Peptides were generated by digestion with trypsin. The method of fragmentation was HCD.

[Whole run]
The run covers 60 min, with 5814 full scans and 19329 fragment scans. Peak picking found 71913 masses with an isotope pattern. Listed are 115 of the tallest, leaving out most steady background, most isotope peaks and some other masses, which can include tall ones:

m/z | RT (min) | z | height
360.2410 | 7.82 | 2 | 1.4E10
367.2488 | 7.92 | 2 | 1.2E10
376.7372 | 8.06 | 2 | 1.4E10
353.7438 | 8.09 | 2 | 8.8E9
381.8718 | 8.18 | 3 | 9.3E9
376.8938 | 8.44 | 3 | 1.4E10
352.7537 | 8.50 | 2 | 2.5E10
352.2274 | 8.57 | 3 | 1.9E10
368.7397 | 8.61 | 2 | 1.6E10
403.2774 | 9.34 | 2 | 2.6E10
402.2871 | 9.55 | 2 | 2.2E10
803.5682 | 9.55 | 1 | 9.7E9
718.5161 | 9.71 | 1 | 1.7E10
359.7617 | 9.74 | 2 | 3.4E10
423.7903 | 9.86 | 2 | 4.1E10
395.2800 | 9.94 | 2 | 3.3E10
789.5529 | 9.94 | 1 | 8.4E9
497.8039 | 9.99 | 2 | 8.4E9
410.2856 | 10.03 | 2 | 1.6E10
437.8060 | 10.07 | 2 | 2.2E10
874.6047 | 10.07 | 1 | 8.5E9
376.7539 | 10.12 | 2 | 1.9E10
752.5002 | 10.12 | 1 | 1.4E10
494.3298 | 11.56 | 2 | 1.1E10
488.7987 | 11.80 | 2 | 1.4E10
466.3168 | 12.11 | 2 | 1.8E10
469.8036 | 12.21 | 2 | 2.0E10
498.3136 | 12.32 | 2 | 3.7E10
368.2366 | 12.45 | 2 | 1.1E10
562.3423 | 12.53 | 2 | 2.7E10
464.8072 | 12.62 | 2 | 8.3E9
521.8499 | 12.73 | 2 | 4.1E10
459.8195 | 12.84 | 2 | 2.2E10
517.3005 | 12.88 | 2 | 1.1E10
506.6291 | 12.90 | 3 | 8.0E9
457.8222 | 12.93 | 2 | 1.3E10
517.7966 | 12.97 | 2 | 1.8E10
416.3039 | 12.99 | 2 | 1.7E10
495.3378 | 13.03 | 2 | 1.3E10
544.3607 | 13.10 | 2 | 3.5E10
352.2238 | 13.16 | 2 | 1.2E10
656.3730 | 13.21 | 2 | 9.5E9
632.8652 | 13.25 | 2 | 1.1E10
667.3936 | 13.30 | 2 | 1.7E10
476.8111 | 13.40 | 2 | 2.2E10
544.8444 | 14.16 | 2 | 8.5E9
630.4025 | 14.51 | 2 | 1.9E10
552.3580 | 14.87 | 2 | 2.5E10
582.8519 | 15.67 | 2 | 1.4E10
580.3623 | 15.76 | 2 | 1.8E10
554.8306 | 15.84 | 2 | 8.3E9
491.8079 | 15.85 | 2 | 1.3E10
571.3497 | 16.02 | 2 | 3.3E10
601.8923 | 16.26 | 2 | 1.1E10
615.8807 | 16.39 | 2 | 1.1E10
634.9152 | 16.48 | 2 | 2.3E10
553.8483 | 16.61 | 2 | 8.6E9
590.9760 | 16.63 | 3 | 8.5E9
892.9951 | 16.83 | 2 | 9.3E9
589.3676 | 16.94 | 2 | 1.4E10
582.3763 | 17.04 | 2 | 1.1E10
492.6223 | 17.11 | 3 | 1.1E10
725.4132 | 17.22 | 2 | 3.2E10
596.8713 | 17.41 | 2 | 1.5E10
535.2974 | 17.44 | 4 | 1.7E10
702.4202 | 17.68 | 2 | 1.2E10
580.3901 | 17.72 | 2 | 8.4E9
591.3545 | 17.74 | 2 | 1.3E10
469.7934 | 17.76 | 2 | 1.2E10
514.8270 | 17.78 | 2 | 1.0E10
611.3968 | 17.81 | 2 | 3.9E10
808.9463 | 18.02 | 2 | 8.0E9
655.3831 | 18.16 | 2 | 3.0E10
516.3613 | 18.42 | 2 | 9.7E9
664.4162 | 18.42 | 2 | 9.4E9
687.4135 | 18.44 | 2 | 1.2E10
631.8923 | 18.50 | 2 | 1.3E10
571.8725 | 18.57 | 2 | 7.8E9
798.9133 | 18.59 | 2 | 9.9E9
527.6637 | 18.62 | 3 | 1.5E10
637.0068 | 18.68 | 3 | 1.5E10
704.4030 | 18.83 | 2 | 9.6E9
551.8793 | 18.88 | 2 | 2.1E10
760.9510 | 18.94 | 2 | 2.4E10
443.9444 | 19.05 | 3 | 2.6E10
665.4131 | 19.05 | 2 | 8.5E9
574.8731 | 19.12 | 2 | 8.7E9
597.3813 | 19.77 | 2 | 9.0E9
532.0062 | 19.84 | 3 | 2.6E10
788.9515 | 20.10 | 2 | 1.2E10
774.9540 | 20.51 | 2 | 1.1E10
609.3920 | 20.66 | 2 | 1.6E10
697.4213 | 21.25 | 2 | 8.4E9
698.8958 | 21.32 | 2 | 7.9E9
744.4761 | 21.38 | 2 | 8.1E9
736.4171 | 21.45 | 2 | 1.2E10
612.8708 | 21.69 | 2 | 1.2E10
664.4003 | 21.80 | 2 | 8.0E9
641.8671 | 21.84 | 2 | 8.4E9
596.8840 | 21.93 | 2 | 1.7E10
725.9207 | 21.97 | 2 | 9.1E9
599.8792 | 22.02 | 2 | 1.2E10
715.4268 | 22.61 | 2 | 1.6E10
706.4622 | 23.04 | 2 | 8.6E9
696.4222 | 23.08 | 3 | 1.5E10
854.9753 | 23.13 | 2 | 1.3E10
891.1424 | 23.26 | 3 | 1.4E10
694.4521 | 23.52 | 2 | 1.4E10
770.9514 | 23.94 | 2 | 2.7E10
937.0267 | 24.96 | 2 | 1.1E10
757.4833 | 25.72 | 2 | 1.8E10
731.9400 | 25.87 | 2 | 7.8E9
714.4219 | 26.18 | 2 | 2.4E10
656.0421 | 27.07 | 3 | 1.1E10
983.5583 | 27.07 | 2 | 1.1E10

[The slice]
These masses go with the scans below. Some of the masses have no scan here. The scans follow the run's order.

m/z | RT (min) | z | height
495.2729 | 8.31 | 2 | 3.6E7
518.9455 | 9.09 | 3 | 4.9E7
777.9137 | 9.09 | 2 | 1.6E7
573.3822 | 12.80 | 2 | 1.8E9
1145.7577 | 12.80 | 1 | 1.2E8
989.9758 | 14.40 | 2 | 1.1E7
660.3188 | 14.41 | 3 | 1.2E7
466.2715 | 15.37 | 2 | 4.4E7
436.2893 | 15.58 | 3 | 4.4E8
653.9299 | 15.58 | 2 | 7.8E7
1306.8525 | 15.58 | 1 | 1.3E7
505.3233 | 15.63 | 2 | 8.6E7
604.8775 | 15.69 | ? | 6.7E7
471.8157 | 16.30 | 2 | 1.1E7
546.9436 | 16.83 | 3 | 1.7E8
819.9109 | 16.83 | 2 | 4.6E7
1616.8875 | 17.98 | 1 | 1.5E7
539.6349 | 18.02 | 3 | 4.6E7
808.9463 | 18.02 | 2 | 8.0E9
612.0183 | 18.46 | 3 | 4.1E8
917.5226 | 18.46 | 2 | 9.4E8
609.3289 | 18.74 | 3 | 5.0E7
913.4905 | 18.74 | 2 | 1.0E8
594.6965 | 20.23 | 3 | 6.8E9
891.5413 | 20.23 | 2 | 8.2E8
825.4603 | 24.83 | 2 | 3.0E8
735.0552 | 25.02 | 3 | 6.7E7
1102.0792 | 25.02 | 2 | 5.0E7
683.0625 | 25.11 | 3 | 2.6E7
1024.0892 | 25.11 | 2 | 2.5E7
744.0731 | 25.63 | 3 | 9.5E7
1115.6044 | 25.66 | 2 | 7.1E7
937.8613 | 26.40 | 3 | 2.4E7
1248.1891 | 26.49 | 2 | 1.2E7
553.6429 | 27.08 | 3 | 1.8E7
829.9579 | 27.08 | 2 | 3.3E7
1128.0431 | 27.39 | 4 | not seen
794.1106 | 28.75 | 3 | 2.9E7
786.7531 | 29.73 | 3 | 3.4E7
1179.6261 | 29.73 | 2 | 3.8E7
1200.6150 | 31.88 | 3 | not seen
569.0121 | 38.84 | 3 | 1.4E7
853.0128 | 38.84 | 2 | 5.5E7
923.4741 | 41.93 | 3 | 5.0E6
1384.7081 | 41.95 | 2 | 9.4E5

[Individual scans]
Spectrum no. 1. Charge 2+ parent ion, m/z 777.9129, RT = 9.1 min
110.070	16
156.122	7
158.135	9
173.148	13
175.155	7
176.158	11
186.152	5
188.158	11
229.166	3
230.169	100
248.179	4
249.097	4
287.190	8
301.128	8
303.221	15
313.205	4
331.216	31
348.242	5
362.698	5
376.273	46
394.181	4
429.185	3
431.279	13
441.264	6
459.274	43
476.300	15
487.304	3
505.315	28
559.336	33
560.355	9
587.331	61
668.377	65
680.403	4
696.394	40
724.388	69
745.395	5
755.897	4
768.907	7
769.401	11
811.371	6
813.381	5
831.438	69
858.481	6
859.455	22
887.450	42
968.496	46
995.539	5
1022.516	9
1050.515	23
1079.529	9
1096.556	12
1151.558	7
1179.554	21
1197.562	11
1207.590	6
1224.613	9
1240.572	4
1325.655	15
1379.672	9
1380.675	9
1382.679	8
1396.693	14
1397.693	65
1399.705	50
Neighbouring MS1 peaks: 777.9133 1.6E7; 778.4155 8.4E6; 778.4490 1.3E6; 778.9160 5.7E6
Leading candidate: [TMT6plex]-TQQHYYEK[TMT6plex]
How sure: 0.99
Competing matches: n/a
Peaks accounted for: 230.169 -> whole tag, 831.438 -> y4, 724.388 -> b4, 668.377 -> y3, 587.331 -> b3, 376.273 -> y1, 968.496 -> y5, 459.274 -> b2, 887.450 -> b5, 696.394 -> a4, 559.336 -> a3, 331.216 -> b1, 505.315 -> y2, 1050.515 -> b6, 859.455 -> a5, 1179.554 -> b7, 110.070 -> imm(H), 303.221 -> a1, 431.279 -> a2, 1096.556 -> y6, 769.401 -> precursor-NH3++, 1022.516 -> a6, 1079.529 -> y6-NH3, 1224.613 -> y7, 301.128 -> int(HY), 768.907 -> precursor-H2O++, 1151.558 -> a7, 441.264 -> b2-H2O, 1207.590 -> y7-NH3, 362.698 -> b4++, 394.181 -> int(QQH), 487.304 -> y2-H2O, 429.185 -> int(QHY)

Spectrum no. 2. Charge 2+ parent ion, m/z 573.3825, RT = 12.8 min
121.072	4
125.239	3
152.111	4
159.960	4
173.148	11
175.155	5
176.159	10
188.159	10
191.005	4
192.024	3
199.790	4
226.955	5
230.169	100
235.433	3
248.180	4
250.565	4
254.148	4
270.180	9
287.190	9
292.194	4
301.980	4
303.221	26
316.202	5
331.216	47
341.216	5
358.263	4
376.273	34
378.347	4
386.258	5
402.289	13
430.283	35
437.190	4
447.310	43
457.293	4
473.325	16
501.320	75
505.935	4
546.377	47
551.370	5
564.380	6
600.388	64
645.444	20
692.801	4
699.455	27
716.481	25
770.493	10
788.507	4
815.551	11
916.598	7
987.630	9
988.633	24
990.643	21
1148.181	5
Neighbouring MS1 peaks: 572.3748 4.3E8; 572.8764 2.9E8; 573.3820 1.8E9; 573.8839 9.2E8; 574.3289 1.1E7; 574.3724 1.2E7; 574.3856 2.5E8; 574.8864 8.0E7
Leading candidate: [TMT6plex]-TVAVVAK[TMT6plex]
How sure: 0.99
Competing matches: n/a
Peaks accounted for: 230.169 -> whole tag, 501.320 -> b3, 600.388 -> b4, 546.377 -> y3, 331.216 -> b1, 447.310 -> y2, 430.283 -> b2, 376.273 -> y1, 699.455 -> b5, 303.221 -> a1, 716.481 -> y5, 645.444 -> y4, 473.325 -> a3, 402.289 -> a2, 815.551 -> y6, 770.493 -> b6, 270.180 -> int(VAV), 564.380 -> precursor-H2O++, 341.216 -> int(AVVA), 358.263 -> y1-H2O

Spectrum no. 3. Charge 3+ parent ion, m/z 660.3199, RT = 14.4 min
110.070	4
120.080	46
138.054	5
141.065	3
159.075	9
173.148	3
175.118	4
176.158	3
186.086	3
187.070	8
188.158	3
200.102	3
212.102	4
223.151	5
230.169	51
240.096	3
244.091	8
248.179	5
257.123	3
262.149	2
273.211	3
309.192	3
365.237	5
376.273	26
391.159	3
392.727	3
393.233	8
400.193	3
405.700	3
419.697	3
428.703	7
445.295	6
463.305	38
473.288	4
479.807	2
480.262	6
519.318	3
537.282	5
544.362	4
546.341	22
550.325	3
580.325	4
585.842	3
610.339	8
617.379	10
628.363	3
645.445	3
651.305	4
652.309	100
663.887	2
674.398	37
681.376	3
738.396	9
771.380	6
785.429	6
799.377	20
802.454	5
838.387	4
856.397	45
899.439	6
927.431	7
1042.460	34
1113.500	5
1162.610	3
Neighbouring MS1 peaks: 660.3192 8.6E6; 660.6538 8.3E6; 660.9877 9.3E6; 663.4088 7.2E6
Leading candidate: [TMT6plex]-YSGDFGADAQGAM[Oxidation]SK[TMT6plex]
How sure: 0.99
Competing matches: n/a
Peaks accounted for: 652.309 -> b4, 230.169 -> whole tag, 120.080 -> imm(F), 856.397 -> b6, 463.305 -> y2, 674.398 -> y5-CH4SO, 1042.460 -> b8, 376.273 -> y1, 546.341 -> y3-CH4SO, 799.377 -> b5, 617.379 -> y4-CH4SO, 738.396 -> y5, 159.075 -> int(AD-CO), 244.091 -> int(GAD), 187.070 -> int(AD), 610.339 -> y3, 393.233 -> b1, 927.431 -> b7, 771.380 -> a5, 899.439 -> a7, 480.262 -> b2, 445.295 -> y2-H2O, 537.282 -> b3, 1113.500 -> b9, 223.151 -> y2-H2O++, 365.237 -> a1, 802.454 -> y6-CH4SO, 838.387 -> b6-H2O, 681.376 -> y4, 186.086 -> int(QG), 257.123 -> int(AQG), 391.159 -> int(DFGA), 200.102 -> int(AQ)

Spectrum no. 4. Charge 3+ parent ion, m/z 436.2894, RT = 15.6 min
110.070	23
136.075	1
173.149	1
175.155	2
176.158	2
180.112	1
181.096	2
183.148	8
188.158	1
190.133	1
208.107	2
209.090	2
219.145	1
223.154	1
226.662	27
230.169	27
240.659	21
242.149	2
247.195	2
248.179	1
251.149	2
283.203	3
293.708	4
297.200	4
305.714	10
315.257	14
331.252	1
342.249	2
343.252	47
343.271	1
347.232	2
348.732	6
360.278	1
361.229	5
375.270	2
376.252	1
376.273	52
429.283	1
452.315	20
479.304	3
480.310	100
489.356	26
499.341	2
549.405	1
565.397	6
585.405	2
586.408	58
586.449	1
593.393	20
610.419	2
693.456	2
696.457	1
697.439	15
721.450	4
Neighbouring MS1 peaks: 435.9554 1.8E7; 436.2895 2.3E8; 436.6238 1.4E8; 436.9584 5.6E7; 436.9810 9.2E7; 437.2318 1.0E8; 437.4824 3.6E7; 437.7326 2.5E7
Leading candidate: [TMT6plex]-LHLQPIK[TMT6plex]
How sure: 0.98
Competing matches: n/a
Peaks accounted for: 480.310 -> b2, 586.408 -> y3, 376.273 -> y1, 343.252 -> b1, 230.169 -> whole tag, 489.356 -> y2, 110.070 -> imm(H), 240.659 -> b2++, 452.315 -> a2, 593.393 -> b3, 697.439 -> y4-NH3, 315.257 -> a1, 565.397 -> a3, 361.229 -> b4++, 293.708 -> y3++, 721.450 -> b4, 297.200 -> b3++, 251.149 -> int(HL), 242.149 -> int(LQ), 693.456 -> a4, 223.154 -> int(HL-CO), 696.457 -> y4-H2O

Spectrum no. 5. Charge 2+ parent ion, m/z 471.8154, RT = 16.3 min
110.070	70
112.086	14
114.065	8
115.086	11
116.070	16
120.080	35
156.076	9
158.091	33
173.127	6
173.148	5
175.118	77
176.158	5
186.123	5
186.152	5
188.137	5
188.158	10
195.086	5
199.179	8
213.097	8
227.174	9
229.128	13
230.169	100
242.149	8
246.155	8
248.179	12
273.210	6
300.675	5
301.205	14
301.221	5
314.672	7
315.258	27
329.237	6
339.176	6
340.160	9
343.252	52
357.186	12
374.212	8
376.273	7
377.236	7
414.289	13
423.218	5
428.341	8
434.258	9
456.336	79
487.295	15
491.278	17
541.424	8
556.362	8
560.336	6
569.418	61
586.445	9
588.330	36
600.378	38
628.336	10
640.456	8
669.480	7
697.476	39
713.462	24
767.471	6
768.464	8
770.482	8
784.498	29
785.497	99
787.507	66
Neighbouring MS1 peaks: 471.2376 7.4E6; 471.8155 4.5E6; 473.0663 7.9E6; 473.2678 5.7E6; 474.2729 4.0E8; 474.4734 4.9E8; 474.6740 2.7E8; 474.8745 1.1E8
Leading candidate: [TMT6plex]-ILLAGAR
How sure: 0.45
Competing matches: [TMT6plex]-LLLAGAR, 0.40
The sequence fits with Ile and with Leu.
Fragments explained for the leading candidate: 230.169 -> whole tag, 456.336 -> b2, 175.118 -> y1, 569.418 -> b3, 343.252 -> b1, 697.476 -> b5, 600.378 -> y6, 158.091 -> y1-NH3, 315.258 -> a1, 487.295 -> y5, 112.086 -> imm(R-NH3), 229.128 -> y2-NH3, 357.186 -> y4-NH3, 640.456 -> b4, 242.149 -> int(LAG), 374.212 -> y4, 428.341 -> a2, 246.155 -> y2, 541.424 -> a3, 669.480 -> a5

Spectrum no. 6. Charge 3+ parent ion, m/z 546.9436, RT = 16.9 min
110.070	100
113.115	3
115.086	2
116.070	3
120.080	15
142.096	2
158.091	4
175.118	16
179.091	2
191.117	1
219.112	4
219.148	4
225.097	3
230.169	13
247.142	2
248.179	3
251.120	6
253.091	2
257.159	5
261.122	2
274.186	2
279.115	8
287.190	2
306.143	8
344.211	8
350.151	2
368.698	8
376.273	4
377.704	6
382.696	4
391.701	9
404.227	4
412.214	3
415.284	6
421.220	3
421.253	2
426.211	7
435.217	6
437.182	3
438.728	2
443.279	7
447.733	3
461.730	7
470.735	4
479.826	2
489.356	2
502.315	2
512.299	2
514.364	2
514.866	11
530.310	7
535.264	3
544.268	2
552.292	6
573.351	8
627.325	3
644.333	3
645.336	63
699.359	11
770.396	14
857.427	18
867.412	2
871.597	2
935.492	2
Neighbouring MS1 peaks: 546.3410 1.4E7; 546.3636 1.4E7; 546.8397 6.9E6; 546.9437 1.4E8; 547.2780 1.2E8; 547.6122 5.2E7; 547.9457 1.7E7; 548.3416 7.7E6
Leading candidate: [TMT6plex]-GGVSDHSAFMFVR
How sure: 0.99
Competing matches: n/a
Peaks accounted for: 110.070 -> imm(H), 645.336 -> b5, 857.427 -> y7, 175.118 -> y1, 120.080 -> imm(F), 770.396 -> y6, 230.169 -> whole tag, 699.359 -> y5, 391.701 -> b6++, 279.115 -> int(FM), 344.211 -> b2, 306.143 -> int(SAF), 426.211 -> b7-H2O++, 530.310 -> b4, 443.279 -> b3, 461.730 -> b8-H2O++, 435.217 -> b7++, 251.120 -> int(FM-CO), 415.284 -> a3, 552.292 -> y4, 257.159 -> y2-NH3, 219.148 -> int(FV-CO), 382.696 -> b6-H2O++, 219.112 -> int(AF), 158.091 -> y1-NH3, 404.227 -> y3-NH3, 470.735 -> b8++, 225.097 -> int(HS), 627.325 -> b5-H2O, 437.182 -> int(SAFM), 535.264 -> y4-NH3, 512.299 -> b4-H2O, 274.186 -> y2, 287.190 -> b1, 421.253 -> y3, 247.142 -> int(FV), 350.151 -> int(AFM), 502.315 -> a4, 544.268 -> b9++, 253.091 -> int(DH), 191.117 -> int(AF-CO)

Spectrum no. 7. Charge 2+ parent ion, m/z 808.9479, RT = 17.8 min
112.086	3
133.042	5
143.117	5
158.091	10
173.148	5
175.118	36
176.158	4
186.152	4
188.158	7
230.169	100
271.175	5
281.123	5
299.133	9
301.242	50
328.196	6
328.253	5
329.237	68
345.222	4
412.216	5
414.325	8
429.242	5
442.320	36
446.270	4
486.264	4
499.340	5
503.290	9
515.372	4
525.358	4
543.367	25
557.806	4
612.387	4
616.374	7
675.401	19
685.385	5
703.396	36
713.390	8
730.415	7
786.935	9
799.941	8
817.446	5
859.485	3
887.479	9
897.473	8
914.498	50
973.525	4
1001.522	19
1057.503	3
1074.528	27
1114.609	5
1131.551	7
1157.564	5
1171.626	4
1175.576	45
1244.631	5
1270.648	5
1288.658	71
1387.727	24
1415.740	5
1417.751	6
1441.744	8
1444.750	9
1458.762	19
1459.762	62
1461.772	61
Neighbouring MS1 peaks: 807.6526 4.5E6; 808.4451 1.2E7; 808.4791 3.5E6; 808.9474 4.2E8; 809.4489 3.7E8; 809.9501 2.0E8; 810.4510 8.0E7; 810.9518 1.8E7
Leading candidate: [TMT6plex]-VLTC[Carbamidomethyl]PSNLGTGLR
How sure: 0.99
Competing matches: n/a
Peaks accounted for: 230.169 -> whole tag, 1288.658 -> y12, 329.237 -> b1, 914.498 -> y9, 301.242 -> a1, 1175.576 -> y11, 703.396 -> b4, 175.118 -> y1, 442.320 -> b2, 1074.528 -> y10, 543.367 -> b3, 675.401 -> a4, 1001.522 -> b7, 158.091 -> y1-NH3, 887.479 -> b6, 503.290 -> y5, 299.133 -> int(PSN), 799.941 -> precursor-H2O++, 897.473 -> y9-NH3, 414.325 -> a2, 713.390 -> y7-NH3, 616.374 -> y6, 730.415 -> y7, 328.196 -> y3-NH3, 685.385 -> b4-H2O, 1114.609 -> b8, 1270.648 -> y12-H2O, 133.042 -> imm(C(cam)), 271.175 -> y2-NH3, 281.123 -> int(PSN-H2O), 817.446 -> y8, 429.242 -> y4-NH3, 1157.564 -> y11-H2O, 412.216 -> int(PSNL), 973.525 -> a7, 486.264 -> y5-NH3, 525.358 -> b3-H2O, 1171.626 -> b9, 345.222 -> y3, 515.372 -> a3, 446.270 -> y4, 112.086 -> imm(R-NH3), 1057.503 -> y10-NH3, 859.485 -> a6

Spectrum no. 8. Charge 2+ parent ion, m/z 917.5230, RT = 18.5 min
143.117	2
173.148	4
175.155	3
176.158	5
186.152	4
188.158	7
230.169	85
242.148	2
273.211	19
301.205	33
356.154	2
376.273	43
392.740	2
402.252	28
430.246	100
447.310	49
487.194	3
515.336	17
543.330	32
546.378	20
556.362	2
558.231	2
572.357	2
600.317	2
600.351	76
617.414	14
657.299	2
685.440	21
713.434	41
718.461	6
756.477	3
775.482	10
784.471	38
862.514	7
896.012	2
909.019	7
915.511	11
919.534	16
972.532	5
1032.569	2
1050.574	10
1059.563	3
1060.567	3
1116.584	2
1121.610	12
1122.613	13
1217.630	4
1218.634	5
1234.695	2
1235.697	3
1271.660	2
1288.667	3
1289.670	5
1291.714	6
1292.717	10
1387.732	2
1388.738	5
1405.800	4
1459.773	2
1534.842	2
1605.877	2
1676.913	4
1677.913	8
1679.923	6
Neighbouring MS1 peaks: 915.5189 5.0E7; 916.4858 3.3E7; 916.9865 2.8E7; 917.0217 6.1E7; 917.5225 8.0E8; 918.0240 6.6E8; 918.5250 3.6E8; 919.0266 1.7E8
Leading candidate: [TMT6plex]-AEIGIAMGSGTAVAK[TMT6plex]
How sure: 0.99
Competing matches: n/a
Peaks accounted for: 430.246 -> b2, 230.169 -> whole tag, 600.351 -> b4, 447.310 -> y2, 376.273 -> y1, 713.434 -> b5, 784.471 -> b6, 301.205 -> b1, 543.330 -> b3, 402.252 -> a2, 685.440 -> a5, 546.378 -> y3, 273.211 -> a1, 515.336 -> a3, 919.534 -> y8, 617.414 -> y4, 1122.613 -> y10 isotope, 1121.610 -> y10, 915.511 -> b7, 775.482 -> y6, 1050.574 -> y9, 862.514 -> y7, 1291.714 -> y12, 718.461 -> y5, 972.532 -> b8, 1218.634 -> b11 isotope, 1217.630 -> b11, 1060.567 -> b9 isotope, 1059.563 -> b9, 1288.667 -> b12, 756.477 -> a6, 1116.584 -> b10, 242.148 -> int(GIA), 1387.732 -> b13, 1032.569 -> y9-H2O, 572.357 -> a4, 1234.695 -> y11

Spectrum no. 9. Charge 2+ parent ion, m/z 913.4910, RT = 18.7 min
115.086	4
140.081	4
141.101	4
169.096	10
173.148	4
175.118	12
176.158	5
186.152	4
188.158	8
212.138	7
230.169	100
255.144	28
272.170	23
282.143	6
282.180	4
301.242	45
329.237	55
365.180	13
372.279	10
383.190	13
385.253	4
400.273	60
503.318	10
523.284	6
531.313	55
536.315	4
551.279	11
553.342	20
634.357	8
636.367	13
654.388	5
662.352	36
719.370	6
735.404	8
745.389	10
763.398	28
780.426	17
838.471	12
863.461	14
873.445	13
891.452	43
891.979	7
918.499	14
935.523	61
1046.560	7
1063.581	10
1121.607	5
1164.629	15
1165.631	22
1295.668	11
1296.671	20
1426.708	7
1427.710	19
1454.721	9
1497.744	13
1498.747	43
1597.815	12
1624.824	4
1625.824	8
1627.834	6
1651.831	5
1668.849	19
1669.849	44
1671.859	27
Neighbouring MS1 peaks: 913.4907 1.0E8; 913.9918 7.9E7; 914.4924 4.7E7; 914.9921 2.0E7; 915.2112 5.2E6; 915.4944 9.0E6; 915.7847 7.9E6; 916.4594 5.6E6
Leading candidate: [TMT6plex]-VAMMTQPPSTPALPR
How sure: 0.99
Competing matches: n/a
Peaks accounted for: 230.169 -> whole tag, 935.523 -> y9, 400.273 -> b2, 329.237 -> b1, 531.313 -> b3, 301.242 -> a1, 891.452 -> b6, 662.352 -> b4, 763.398 -> b5, 255.144 -> y2-NH3, 272.170 -> y2, 553.342 -> y5, 1164.629 -> y11, 918.499 -> y9-NH3, 863.461 -> a6, 1497.744 -> y14, 873.445 -> b6-H2O, 383.190 -> int(PPST), 838.471 -> y8, 175.118 -> y1, 1295.668 -> y12, 551.279 -> int(PPSTPA), 745.389 -> b5-H2O, 503.318 -> a3, 1063.581 -> y10, 372.279 -> a2, 169.096 -> int(PA), 634.357 -> a4, 735.404 -> a5, 1426.708 -> y13, 1046.560 -> y10-NH3, 523.284 -> y10-H2O++, 282.143 -> int(PPS), 654.388 -> y6, 385.253 -> y3, 536.315 -> y5-NH3, 141.101 -> int(PA-CO), 282.180 -> int(PAL)

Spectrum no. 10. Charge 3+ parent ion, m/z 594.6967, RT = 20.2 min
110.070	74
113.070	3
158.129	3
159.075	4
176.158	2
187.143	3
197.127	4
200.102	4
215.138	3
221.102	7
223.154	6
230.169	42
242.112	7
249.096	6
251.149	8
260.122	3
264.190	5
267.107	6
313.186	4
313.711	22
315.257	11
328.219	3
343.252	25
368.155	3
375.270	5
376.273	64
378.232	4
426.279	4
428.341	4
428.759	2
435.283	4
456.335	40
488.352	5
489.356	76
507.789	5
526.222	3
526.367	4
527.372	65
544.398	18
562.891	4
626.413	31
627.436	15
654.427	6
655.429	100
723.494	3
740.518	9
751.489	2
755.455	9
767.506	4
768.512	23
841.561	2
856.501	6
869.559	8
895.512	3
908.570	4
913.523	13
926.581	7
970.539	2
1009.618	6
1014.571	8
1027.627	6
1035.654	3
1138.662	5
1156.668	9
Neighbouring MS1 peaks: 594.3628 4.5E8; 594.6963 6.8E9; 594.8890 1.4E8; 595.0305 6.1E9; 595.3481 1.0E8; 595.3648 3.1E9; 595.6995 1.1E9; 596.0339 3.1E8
Leading candidate: [TMT6plex]-ILAQITGTEHLK[TMT6plex]
How sure: 0.99
Competing matches: n/a
Peaks accounted for: 655.429 -> b4, 489.356 -> y2, 110.070 -> imm(H), 527.372 -> b3, 376.273 -> y1, 230.169 -> whole tag, 456.335 -> b2, 626.413 -> y3, 343.252 -> b1, 768.512 -> b5, 313.711 -> y3++, 627.436 -> a4, 913.523 -> y6, 315.257 -> a1, 1156.668 -> b9, 740.518 -> a5, 755.455 -> y4, 251.149 -> int(HL), 1014.571 -> y7, 869.559 -> b6, 242.112 -> int(TGT-H2O), 926.581 -> b7, 267.107 -> int(EH), 223.154 -> int(HL-CO), 1027.627 -> b8, 249.096 -> int(EH-H2O), 856.501 -> y5, 1009.618 -> b8-H2O, 1138.662 -> b9-H2O, 507.789 -> y7++, 197.127 -> int(IT-H2O), 428.341 -> a2, 378.232 -> y4++, 908.570 -> b7-H2O, 159.075 -> int(TG), 313.186 -> int(LAQ), 200.102 -> int(AQ), 215.138 -> int(IT), 895.512 -> y6-H2O, 260.122 -> int(TGT), 368.155 -> int(TEH), 187.143 -> int(IT-CO), 428.759 -> y5++, 841.561 -> a6, 751.489 -> b5-NH3

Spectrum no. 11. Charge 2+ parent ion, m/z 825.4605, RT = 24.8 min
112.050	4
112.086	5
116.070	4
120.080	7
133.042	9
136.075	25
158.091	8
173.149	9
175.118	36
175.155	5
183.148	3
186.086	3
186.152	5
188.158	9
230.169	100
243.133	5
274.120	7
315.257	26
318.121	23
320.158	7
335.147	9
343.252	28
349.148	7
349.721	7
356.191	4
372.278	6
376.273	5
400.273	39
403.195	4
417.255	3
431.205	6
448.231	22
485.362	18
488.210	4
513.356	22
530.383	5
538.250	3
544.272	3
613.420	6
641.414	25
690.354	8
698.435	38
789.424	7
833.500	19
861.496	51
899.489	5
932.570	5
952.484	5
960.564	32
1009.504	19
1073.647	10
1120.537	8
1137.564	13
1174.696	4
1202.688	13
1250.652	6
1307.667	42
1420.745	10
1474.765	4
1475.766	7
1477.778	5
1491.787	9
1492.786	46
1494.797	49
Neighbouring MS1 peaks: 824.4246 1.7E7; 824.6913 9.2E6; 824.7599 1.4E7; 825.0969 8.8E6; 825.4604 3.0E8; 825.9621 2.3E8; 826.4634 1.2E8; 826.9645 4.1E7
Leading candidate: [TMT6plex]-LGLQGYVLELC[Carbamidomethyl]R
How sure: 0.99
Competing matches: n/a
Peaks accounted for: 230.169 -> whole tag, 861.496 -> b6, 1307.667 -> y11, 400.273 -> b2, 698.435 -> b5, 175.118 -> y1, 960.564 -> b7, 343.252 -> b1, 315.257 -> a1, 136.075 -> imm(Y), 641.414 -> b4, 318.121 -> y2-NH3, 448.231 -> y3, 513.356 -> b3, 833.500 -> a6, 1009.504 -> y8, 485.362 -> a3, 1137.564 -> y9, 1202.688 -> b9, 1073.647 -> b8, 335.147 -> y2, 133.042 -> imm(C(cam)), 1120.537 -> y9-NH3, 158.091 -> y1-NH3, 690.354 -> y5, 789.424 -> y6, 320.158 -> int(GYV), 349.148 -> int(QGY), 274.120 -> int(LC[Carbamidomethyl]), 431.205 -> y3-NH3, 1250.652 -> y10, 372.278 -> a2, 613.420 -> a4, 243.133 -> int(LE), 932.570 -> a7, 952.484 -> y7, 112.086 -> imm(R-NH3), 1174.696 -> a9, 356.191 -> int(GLQG), 186.086 -> int(QG)

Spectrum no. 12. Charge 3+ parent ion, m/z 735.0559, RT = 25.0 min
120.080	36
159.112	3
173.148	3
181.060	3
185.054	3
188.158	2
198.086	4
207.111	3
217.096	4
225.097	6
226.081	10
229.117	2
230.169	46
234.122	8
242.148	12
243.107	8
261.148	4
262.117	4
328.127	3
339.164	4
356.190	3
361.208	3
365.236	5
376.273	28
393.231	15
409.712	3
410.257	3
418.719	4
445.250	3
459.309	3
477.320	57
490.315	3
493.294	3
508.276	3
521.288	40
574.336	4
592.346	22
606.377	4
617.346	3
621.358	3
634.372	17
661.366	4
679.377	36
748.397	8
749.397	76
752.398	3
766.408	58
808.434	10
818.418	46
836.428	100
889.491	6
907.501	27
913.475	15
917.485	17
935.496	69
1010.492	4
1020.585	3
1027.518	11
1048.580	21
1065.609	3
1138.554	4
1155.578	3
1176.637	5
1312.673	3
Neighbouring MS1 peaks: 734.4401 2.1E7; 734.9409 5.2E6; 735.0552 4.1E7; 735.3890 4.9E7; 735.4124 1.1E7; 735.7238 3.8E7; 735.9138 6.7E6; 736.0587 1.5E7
Leading candidate: [TMT6plex]-YQLDSVLQNFSSDTK[TMT6plex]
How sure: 0.99
Competing matches: n/a
Peaks accounted for: 836.428 -> b5, 749.397 -> b4, 935.496 -> b6, 766.408 -> y5, 477.320 -> y2, 818.418 -> b5-H2O, 230.169 -> whole tag, 521.288 -> b2, 120.080 -> imm(F), 679.377 -> y4, 376.273 -> y1, 907.501 -> a6, 592.346 -> y3, 1048.580 -> b7, 917.485 -> b6-H2O, 634.372 -> b3, 393.231 -> b1, 913.475 -> y6, 242.148 -> int(QL), 1027.518 -> y7, 808.434 -> a5, 234.122 -> int(NF-CO), 243.107 -> int(QN), 748.397 -> y5-H2O, 1176.637 -> b8, 365.236 -> a1, 661.366 -> y4-H2O, 1010.492 -> y7-NH3, 574.336 -> y3-H2O, 606.377 -> a3, 262.117 -> int(NF), 1138.554 -> y8-NH3, 356.190 -> int(LQN), 493.294 -> a2, 459.309 -> y2-H2O, 617.346 -> b3-NH3, 1155.578 -> y8, 1020.585 -> a7, 229.117 -> int(LD)

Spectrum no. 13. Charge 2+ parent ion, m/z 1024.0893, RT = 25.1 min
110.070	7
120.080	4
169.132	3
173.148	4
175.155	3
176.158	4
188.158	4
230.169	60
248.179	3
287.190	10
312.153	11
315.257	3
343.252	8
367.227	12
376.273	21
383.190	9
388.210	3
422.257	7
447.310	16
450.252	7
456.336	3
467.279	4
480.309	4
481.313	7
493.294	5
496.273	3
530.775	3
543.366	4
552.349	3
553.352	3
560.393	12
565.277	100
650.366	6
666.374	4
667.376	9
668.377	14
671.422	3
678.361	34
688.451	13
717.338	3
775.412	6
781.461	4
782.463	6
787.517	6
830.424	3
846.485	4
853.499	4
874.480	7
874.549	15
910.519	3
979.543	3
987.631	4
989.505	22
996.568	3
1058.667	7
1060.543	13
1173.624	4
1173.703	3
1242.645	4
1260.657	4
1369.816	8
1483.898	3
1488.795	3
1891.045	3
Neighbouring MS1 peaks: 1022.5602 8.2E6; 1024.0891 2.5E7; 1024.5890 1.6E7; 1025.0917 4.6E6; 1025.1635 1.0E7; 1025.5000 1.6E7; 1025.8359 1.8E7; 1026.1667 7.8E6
Leading candidate: [TMT6plex]-GYDLPVDAISVQLAK[TMT6plex]
How sure: 0.99
Competing matches: n/a
Peaks accounted for: 565.277 -> b3, 230.169 -> whole tag, 678.361 -> b4, 989.505 -> b7, 376.273 -> y1, 447.310 -> y2, 874.549 -> y6, 1060.543 -> b8, 688.451 -> y4, 560.393 -> y3, 312.153 -> int(PVD), 287.190 -> b1, 383.190 -> int(PVDA), 1369.816 -> y11, 422.257 -> a2, 1058.667 -> y8, 874.480 -> b6, 450.252 -> b2, 775.412 -> b5, 650.366 -> a4, 787.517 -> y5, 543.366 -> y3-NH3, 987.631 -> y7, 1242.645 -> b10-H2O, 1260.657 -> b10, 846.485 -> a6, 1173.624 -> b9, 671.422 -> y4-NH3, 496.273 -> int(PVDAI), 1173.703 -> y9

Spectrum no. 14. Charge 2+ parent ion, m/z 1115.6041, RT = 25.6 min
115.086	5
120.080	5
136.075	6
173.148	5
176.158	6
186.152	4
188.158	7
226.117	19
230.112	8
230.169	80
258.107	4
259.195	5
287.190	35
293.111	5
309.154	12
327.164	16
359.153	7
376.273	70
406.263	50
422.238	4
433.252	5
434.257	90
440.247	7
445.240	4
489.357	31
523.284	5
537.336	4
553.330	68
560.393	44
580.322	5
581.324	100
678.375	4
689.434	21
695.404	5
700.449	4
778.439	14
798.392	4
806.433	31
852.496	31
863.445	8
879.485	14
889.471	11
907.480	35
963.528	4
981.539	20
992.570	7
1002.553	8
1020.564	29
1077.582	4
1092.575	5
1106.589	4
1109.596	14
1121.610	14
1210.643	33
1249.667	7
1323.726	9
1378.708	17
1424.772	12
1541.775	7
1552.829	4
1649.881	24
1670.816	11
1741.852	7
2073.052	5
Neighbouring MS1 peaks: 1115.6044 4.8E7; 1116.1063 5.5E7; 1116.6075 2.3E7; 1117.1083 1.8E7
Leading candidate: [TMT6plex]-GFFPQTITQEYEAIK[TMT6plex]
How sure: 0.99
Competing matches: n/a
Peaks accounted for: 581.324 -> b3, 434.257 -> b2, 230.169 -> whole tag, 376.273 -> y1, 553.330 -> a3, 406.263 -> a2, 560.393 -> y3, 287.190 -> b1, 907.480 -> b6, 1210.643 -> y8, 852.496 -> y5, 489.357 -> y2, 806.433 -> b5, 1020.564 -> b7, 1649.881 -> y12, 689.434 -> y4, 981.539 -> y6, 226.117 -> int(PQ), 1378.708 -> b10, 327.164 -> int(PQT), 778.439 -> a5, 1121.610 -> b8, 1109.596 -> y7, 879.485 -> a6, 309.154 -> int(PQT-H2O), 1424.772 -> y10, 1670.816 -> b12, 889.471 -> b6-H2O, 1323.726 -> y9, 1002.553 -> b7-H2O, 230.112 -> int(QT), 359.153 -> int(TQE), 1249.667 -> b9, 1741.852 -> b13, 1541.775 -> b11, 992.570 -> a7, 440.247 -> int(PQTI), 136.075 -> imm(Y), 1092.575 -> y7-NH3, 120.080 -> imm(F), 293.111 -> int(EY), 259.195 -> a1, 1106.589 -> precursor-H2O++, 1552.829 -> y11, 678.375 -> b4, 963.528 -> y6-H2O, 258.107 -> int(QE)

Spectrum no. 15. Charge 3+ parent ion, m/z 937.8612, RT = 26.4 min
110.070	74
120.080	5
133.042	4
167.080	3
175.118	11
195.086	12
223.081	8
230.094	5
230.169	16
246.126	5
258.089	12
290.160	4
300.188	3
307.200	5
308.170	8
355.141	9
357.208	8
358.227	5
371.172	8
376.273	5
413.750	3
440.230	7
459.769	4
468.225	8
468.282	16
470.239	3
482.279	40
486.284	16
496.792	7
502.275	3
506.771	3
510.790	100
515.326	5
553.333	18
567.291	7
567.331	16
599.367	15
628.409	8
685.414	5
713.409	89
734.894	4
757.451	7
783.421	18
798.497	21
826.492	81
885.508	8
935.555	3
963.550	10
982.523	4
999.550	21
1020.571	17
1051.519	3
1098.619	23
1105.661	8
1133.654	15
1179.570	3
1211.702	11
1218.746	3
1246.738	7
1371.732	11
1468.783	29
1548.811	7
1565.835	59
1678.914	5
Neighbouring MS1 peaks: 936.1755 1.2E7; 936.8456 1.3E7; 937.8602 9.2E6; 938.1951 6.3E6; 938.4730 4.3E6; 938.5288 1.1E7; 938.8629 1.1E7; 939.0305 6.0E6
Leading candidate: [TMT6plex]-QQLNIHGLLPPC[Carbamidomethyl]IVNQEIQVLR
How sure: 0.99
Competing matches: n/a
Peaks accounted for: 510.790 -> b7++, 713.409 -> b4, 826.492 -> b5, 110.070 -> imm(H), 1565.835 -> y13, 482.279 -> b6++, 1468.783 -> y12, 1098.619 -> y9, 798.497 -> a5, 999.550 -> y8, 783.421 -> y13++, 1020.571 -> b7, 230.169 -> whole tag, 567.331 -> b8++, 486.284 -> b2, 1133.654 -> b8, 599.367 -> b3, 258.089 -> int(PC[Carbamidomethyl]), 195.086 -> int(HG), 1211.702 -> y10, 1371.732 -> y11, 175.118 -> y1, 963.550 -> b6, 355.141 -> int(PPC[Carbamidomethyl]), 468.225 -> int(LPPC[Carbamidomethyl]), 371.172 -> int(PC[Carbamidomethyl]I), 628.409 -> y5, 308.170 -> int(IHG), 885.508 -> y7, 1105.661 -> a8, 1246.738 -> b9, 757.451 -> y6, 1548.811 -> y13-NH3, 567.291 -> int(PPC[Carbamidomethyl]IV), 358.227 -> b1, 515.326 -> y4, 685.414 -> a4, 1678.914 -> y14, 230.094 -> int(PC[Carbamidomethyl]-CO), 982.523 -> y8-NH3, 133.042 -> imm(C(cam)), 734.894 -> y12++, 502.275 -> b7-NH3++, 935.555 -> a6, 1218.746 -> a9, 470.239 -> int(PC[Carbamidomethyl]IV)

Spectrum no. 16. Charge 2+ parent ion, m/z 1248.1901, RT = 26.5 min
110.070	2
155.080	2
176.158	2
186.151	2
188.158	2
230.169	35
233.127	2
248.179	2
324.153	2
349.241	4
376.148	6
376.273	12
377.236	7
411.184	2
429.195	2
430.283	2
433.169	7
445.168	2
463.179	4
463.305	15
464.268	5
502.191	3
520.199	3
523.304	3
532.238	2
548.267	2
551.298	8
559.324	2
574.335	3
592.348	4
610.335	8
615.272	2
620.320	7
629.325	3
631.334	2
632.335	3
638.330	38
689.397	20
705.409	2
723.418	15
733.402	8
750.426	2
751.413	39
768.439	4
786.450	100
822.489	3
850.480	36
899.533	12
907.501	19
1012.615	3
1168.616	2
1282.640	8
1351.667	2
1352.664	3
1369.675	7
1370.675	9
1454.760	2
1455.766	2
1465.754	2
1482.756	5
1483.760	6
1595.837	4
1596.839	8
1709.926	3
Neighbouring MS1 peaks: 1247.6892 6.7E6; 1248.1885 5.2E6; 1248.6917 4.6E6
Leading candidate: [TMT6plex]-FSSSIVGPYDSIILPPESK[TMT6plex] at M+1
How sure: 0.99
Competing matches: n/a
Peaks accounted for: 786.450 -> y5, 751.413 -> b5, 638.330 -> b4, 850.480 -> b6, 230.169 -> whole tag, 689.397 -> y4, 907.501 -> b7, 723.418 -> a5, 463.305 -> y2, 376.273 -> y1, 899.533 -> y6, 1370.675 -> b11 isotope, 551.298 -> b3, 1282.640 -> b10, 733.402 -> b5-H2O, 1596.839 -> b13 isotope, 610.335 -> a4, 433.169 -> int(GPYD), 1369.675 -> b11, 620.320 -> b4-H2O, 377.236 -> b1, 1483.760 -> b12 isotope, 376.148 -> int(PYD), 1482.756 -> b12, 464.268 -> b2, 1595.837 -> b13, 768.439 -> y5-H2O, 463.179 -> int(PYDS), 592.348 -> y3, 349.241 -> a1, 822.489 -> a6, 1352.664 -> b11-H2O isotope, 523.304 -> a3, 574.335 -> y3-H2O, 1012.615 -> y7, 1455.766 -> a12 isotope, 1351.667 -> b11-H2O, 155.080 -> int(GP), 411.184 -> int(PPES), 324.153 -> int(PPE), 1454.760 -> a12

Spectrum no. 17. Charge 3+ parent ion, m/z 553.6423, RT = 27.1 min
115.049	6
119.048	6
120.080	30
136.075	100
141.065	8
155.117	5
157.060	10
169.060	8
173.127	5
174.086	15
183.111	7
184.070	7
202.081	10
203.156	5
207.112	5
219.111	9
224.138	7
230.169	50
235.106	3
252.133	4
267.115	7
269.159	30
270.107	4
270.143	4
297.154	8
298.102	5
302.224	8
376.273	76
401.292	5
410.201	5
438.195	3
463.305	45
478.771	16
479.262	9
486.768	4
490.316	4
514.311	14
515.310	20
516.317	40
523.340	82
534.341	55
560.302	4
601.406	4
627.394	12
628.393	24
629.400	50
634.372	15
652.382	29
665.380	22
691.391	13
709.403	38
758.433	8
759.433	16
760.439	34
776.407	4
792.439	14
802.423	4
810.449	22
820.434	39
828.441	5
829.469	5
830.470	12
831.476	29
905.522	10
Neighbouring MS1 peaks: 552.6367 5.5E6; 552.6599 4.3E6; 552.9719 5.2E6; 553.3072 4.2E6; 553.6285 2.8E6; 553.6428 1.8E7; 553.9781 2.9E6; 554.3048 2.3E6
Leading candidate: [TMT6plex]-LGNLMAYMASK[TMT6plex] at M+2
How sure: 0.99
Competing matches: n/a
Peaks accounted for: 136.075 -> imm(Y), 376.273 -> y1, 534.341 -> y3, 629.400 -> b4 2nd isotope, 230.169 -> whole tag, 463.305 -> y2, 516.317 -> b3 2nd isotope, 760.439 -> b5 2nd isotope, 831.476 -> b6 2nd isotope, 628.393 -> b4 isotope, 665.380 -> y4, 515.310 -> b3 isotope, 759.433 -> b5 isotope, 514.311 -> b3, 627.394 -> b4, 830.470 -> b6 isotope, 758.433 -> b5, 829.469 -> b6, 828.441 -> y5

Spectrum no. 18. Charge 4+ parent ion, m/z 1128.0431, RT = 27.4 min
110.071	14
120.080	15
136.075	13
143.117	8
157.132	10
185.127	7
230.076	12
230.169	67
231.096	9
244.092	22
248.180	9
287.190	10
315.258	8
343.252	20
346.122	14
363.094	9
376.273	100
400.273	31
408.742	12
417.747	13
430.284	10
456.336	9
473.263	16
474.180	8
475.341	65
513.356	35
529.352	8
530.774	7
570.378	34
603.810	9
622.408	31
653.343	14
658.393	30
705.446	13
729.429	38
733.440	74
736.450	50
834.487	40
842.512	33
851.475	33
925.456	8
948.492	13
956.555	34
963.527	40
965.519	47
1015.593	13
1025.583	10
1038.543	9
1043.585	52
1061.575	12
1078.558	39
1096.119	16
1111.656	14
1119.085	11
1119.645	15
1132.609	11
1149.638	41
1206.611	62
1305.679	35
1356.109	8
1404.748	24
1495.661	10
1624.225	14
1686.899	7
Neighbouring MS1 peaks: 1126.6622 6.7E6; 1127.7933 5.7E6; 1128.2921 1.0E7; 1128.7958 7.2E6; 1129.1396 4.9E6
Leading candidate: unknown

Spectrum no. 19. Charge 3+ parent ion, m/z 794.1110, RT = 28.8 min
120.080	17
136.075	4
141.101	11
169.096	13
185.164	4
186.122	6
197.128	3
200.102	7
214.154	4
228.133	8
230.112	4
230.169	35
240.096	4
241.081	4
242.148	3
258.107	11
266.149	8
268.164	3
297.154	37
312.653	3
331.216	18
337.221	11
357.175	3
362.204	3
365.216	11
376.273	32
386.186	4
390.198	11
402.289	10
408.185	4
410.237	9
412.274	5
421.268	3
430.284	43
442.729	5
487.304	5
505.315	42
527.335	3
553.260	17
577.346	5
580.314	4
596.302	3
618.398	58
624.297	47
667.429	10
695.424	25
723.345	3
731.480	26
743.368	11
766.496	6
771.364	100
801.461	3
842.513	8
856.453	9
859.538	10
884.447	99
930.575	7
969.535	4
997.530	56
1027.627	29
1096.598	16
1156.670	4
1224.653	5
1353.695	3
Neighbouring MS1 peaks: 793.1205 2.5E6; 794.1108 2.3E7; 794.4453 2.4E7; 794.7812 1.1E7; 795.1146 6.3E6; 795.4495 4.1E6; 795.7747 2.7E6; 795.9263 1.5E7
Leading candidate: [TMT6plex]-C[Carbamidomethyl]YAFLLVQEPAQIIEK[TMT6plex]
How sure: 0.99
Competing matches: n/a
Peaks accounted for: 771.364 -> b4, 884.447 -> b5, 618.398 -> y3, 997.530 -> b6, 624.297 -> b3, 505.315 -> y2, 297.154 -> int(PAQ), 230.169 -> whole tag, 376.273 -> y1, 1027.627 -> y7, 731.480 -> y4, 553.260 -> b2, 120.080 -> imm(F), 1096.598 -> b7, 169.096 -> int(PA), 258.107 -> int(QE), 390.198 -> b1, 141.101 -> int(PA-CO), 743.368 -> a4, 859.538 -> y5, 410.237 -> int(PAQI), 856.453 -> a5, 228.133 -> int(VQ), 842.513 -> y5-NH3, 930.575 -> y6, 200.102 -> int(AQ), 1224.653 -> b8, 487.304 -> y2-H2O, 214.154 -> int(QI-CO), 969.535 -> a6, 240.096 -> int(QE-H2O), 230.112 -> int(QE-CO), 136.075 -> imm(Y), 1156.670 -> y8, 1353.695 -> b9, 357.175 -> int(VQE), 421.268 -> y5-H2O++, 242.148 -> int(QI), 596.302 -> a3, 362.204 -> a1

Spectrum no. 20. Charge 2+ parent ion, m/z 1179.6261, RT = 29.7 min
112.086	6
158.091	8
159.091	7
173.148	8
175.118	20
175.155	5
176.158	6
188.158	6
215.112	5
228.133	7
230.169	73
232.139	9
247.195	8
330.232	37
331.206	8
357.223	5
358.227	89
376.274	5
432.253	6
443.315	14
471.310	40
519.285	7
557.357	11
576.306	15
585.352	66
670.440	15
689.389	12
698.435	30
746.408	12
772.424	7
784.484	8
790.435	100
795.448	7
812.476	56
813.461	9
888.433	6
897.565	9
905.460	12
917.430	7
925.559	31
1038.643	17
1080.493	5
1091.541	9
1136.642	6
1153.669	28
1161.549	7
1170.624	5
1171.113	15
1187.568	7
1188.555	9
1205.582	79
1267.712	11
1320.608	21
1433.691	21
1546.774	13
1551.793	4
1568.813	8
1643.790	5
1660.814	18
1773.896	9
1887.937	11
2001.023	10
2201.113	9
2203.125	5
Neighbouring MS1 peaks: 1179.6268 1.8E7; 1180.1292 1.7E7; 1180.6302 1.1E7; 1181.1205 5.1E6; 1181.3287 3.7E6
Leading candidate: [TMT6plex]-QLNLNLLDNWDTLGSTVGR
How sure: 0.99
Competing matches: n/a
Peaks accounted for: 790.435 -> y8, 358.227 -> b1, 1205.582 -> y11, 230.169 -> whole tag, 585.352 -> b3, 812.476 -> b5, 471.310 -> b2, 330.232 -> a1, 925.559 -> b6, 698.435 -> b4, 1153.669 -> b8, 1433.691 -> y13, 1320.608 -> y12, 175.118 -> y1, 1660.814 -> y15, 1038.643 -> b7, 670.440 -> a4, 576.306 -> y6, 1171.113 -> precursor-NH3++, 443.315 -> a2, 1546.774 -> y14, 905.460 -> y9, 689.389 -> y7, 557.357 -> a3, 1267.712 -> b9, 1887.937 -> y17, 2001.023 -> y18, 1188.555 -> y11-NH3, 232.139 -> y2, 1091.541 -> y10, 1773.896 -> y16, 897.565 -> a6, 1568.813 -> b11, 331.206 -> y3, 784.484 -> a5, 158.091 -> y1-NH3, 772.424 -> y8-H2O, 519.285 -> y5, 795.448 -> b5-NH3, 159.091 -> imm(W), 228.133 -> int(LN), 1187.568 -> y11-H2O, 432.253 -> y4, 888.433 -> y9-NH3, 112.086 -> imm(R-NH3), 1136.642 -> b8-NH3, 215.112 -> y2-NH3, 1643.790 -> y15-NH3, 1170.624 -> precursor-H2O++, 1551.793 -> b11-NH3

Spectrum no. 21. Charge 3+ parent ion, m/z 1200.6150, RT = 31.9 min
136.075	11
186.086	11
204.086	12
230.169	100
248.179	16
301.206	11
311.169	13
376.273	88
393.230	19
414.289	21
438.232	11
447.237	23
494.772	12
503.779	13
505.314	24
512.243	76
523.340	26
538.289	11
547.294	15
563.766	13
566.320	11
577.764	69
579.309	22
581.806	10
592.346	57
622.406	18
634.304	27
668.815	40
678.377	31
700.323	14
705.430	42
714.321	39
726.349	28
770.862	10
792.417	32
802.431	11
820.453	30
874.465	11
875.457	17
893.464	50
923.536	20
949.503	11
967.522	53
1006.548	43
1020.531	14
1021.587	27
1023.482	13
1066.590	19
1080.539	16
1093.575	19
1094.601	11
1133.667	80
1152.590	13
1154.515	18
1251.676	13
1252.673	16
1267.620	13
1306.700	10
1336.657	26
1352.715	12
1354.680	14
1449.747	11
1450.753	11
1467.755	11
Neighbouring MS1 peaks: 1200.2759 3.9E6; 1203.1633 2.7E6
Leading candidate: [TMT6plex]-YWVNTLSSSSLLTNADYTTGQVFDLSEK[TMT6plex] at M+2
How sure: 0.98
Competing matches: n/a
Peaks accounted for: 230.169 -> whole tag, 376.273 -> y1, 592.346 -> y3, 967.522 -> y6, 893.464 -> b5, 1006.548 -> b6, 705.430 -> y4, 792.417 -> b4, 678.377 -> b3, 820.453 -> y5, 1336.657 -> b10-H2O, 505.314 -> y2, 579.309 -> b2, 1093.575 -> b7, 1066.590 -> y7, 393.230 -> b1, 875.457 -> b5-H2O, 1252.673 -> y9 isotope, 1354.680 -> b10, 1251.676 -> y9, 1352.715 -> y10, 136.075 -> imm(Y), 186.086 -> int(NA), 1467.755 -> b11, 949.503 -> y6-H2O, 1450.753 -> b11-H2O isotope, 1449.747 -> b11-H2O

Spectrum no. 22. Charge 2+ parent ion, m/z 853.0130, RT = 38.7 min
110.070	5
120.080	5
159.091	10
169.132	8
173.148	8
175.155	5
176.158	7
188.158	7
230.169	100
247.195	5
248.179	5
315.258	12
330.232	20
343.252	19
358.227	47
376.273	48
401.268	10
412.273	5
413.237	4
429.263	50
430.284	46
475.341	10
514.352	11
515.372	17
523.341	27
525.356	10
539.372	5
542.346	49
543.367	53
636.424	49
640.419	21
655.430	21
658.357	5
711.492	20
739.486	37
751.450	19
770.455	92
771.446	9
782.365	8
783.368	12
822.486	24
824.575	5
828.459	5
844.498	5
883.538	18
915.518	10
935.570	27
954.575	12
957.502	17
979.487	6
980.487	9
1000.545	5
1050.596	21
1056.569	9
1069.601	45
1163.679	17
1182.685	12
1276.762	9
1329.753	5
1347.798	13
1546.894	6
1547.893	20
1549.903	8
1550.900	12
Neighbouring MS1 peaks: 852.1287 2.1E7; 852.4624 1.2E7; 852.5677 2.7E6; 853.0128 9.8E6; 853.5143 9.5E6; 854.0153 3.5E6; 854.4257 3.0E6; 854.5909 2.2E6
Leading candidate: [TMT6plex]-QALLDIADLFK[TMT6plex]
How sure: 0.99
Competing matches: n/a
Peaks accounted for: 230.169 -> whole tag, 770.455 -> b5, 429.263 -> b2, 636.424 -> y3, 542.346 -> b3, 376.273 -> y1, 358.227 -> b1, 1069.601 -> b8, 523.341 -> y2, 935.570 -> y6, 822.486 -> y5, 655.430 -> b4, 1050.596 -> y7, 330.232 -> a1, 751.450 -> y4, 883.538 -> b6, 1163.679 -> y8, 1347.798 -> y10, 954.575 -> b7, 1182.685 -> b9, 514.352 -> a3, 401.268 -> a2, 1276.762 -> y9, 1329.753 -> b10, 844.498 -> precursor-NH3++, 120.080 -> imm(F), 413.237 -> int(ALLD)

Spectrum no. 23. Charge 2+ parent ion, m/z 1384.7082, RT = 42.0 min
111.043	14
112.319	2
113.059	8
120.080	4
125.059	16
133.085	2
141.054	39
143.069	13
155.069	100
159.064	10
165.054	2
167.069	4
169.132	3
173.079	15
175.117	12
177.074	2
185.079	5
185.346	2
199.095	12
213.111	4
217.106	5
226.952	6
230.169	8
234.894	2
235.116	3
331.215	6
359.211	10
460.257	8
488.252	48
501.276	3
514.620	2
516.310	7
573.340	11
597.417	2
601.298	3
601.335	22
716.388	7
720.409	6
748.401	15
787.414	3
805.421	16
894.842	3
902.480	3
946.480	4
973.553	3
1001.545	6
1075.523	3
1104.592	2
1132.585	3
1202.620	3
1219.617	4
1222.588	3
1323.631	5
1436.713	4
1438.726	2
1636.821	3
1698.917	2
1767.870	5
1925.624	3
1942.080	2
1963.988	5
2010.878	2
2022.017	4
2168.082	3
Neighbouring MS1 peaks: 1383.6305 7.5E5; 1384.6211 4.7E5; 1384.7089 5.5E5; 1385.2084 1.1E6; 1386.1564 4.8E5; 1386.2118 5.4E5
Leading candidate: [TMT6plex]-EEIFGPVMSILTFETEAEVLER
How sure: 0.99
Competing matches: n/a
Peaks accounted for: 488.252 -> b2, 601.335 -> b3, 805.421 -> b5, 748.401 -> b4, 175.117 -> y1, 573.340 -> a3, 359.211 -> b1, 460.257 -> a2, 230.169 -> whole tag, 516.310 -> y4, 716.388 -> y6, 1001.545 -> b7, 720.409 -> a4, 331.215 -> a1, 1767.870 -> y15, 1963.988 -> y17, 1323.631 -> y11, 1436.713 -> y12, 1219.617 -> b9, 946.480 -> y8, 120.080 -> imm(F), 1132.585 -> b8, 1075.523 -> y9, 973.553 -> a7, 1222.588 -> y10, 902.480 -> b6, 1636.821 -> y14, 2168.082 -> y19, 787.414 -> b5-H2O, 1104.592 -> a8

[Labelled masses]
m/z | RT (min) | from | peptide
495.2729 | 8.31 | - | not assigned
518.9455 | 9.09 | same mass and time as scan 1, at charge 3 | [TMT6plex]-TQQHYYEK[TMT6plex]
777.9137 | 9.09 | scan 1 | [TMT6plex]-TQQHYYEK[TMT6plex]
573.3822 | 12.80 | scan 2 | [TMT6plex]-TVAVVAK[TMT6plex]
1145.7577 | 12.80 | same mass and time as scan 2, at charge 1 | [TMT6plex]-TVAVVAK[TMT6plex]
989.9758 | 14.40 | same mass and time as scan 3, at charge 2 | [TMT6plex]-YSGDFGADAQGAM[Oxidation]SK[TMT6plex]
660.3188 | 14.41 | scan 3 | [TMT6plex]-YSGDFGADAQGAM[Oxidation]SK[TMT6plex]
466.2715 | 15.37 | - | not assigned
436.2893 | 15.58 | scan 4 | [TMT6plex]-LHLQPIK[TMT6plex]
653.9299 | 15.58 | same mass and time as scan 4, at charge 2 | [TMT6plex]-LHLQPIK[TMT6plex]
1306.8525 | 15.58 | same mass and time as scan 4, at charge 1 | [TMT6plex]-LHLQPIK[TMT6plex]
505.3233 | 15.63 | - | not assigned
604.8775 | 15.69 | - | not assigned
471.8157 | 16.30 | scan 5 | [TMT6plex]-ILLAGAR (I or L uncertain)
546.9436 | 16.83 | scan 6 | [TMT6plex]-GGVSDHSAFMFVR
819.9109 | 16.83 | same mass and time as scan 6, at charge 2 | [TMT6plex]-GGVSDHSAFMFVR
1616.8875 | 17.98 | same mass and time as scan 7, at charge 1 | [TMT6plex]-VLTC[Carbamidomethyl]PSNLGTGLR
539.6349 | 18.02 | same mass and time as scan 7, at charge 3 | [TMT6plex]-VLTC[Carbamidomethyl]PSNLGTGLR
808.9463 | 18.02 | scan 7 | [TMT6plex]-VLTC[Carbamidomethyl]PSNLGTGLR
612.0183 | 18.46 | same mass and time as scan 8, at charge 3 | [TMT6plex]-AEIGIAMGSGTAVAK[TMT6plex]
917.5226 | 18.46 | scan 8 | [TMT6plex]-AEIGIAMGSGTAVAK[TMT6plex]
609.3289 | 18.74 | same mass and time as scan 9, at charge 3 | [TMT6plex]-VAMMTQPPSTPALPR
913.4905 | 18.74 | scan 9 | [TMT6plex]-VAMMTQPPSTPALPR
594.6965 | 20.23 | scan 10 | [TMT6plex]-ILAQITGTEHLK[TMT6plex]
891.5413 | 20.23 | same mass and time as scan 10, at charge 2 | [TMT6plex]-ILAQITGTEHLK[TMT6plex]
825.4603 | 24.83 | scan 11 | [TMT6plex]-LGLQGYVLELC[Carbamidomethyl]R
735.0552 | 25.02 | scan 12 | [TMT6plex]-YQLDSVLQNFSSDTK[TMT6plex]
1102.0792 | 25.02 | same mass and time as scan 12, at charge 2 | [TMT6plex]-YQLDSVLQNFSSDTK[TMT6plex]
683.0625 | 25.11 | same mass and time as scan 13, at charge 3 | [TMT6plex]-GYDLPVDAISVQLAK[TMT6plex]
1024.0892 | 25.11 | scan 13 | [TMT6plex]-GYDLPVDAISVQLAK[TMT6plex]
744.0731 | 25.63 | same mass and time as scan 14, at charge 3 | [TMT6plex]-GFFPQTITQEYEAIK[TMT6plex]
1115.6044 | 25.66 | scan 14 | [TMT6plex]-GFFPQTITQEYEAIK[TMT6plex]
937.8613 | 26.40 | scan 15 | [TMT6plex]-QQLNIHGLLPPC[Carbamidomethyl]IVNQEIQVLR
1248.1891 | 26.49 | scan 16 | [TMT6plex]-FSSSIVGPYDSIILPPESK[TMT6plex] at M+1
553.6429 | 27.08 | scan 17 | [TMT6plex]-LGNLMAYMASK[TMT6plex] at M+2
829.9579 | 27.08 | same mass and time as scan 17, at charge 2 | [TMT6plex]-LGNLMAYMASK[TMT6plex] at M+2
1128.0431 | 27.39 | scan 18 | not assigned
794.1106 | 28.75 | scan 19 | [TMT6plex]-C[Carbamidomethyl]YAFLLVQEPAQIIEK[TMT6plex]
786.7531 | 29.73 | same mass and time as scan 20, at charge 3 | [TMT6plex]-QLNLNLLDNWDTLGSTVGR
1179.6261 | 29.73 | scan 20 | [TMT6plex]-QLNLNLLDNWDTLGSTVGR
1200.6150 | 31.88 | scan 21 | [TMT6plex]-YWVNTLSSSSLLTNADYTTGQVFDLSEK[TMT6plex] at M+2
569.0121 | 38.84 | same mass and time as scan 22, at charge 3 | [TMT6plex]-QALLDIADLFK[TMT6plex]
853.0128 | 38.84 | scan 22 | [TMT6plex]-QALLDIADLFK[TMT6plex]
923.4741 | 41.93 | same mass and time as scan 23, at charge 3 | [TMT6plex]-EEIFGPVMSILTFETEAEVLER
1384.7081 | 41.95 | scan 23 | [TMT6plex]-EEIFGPVMSILTFETEAEVLER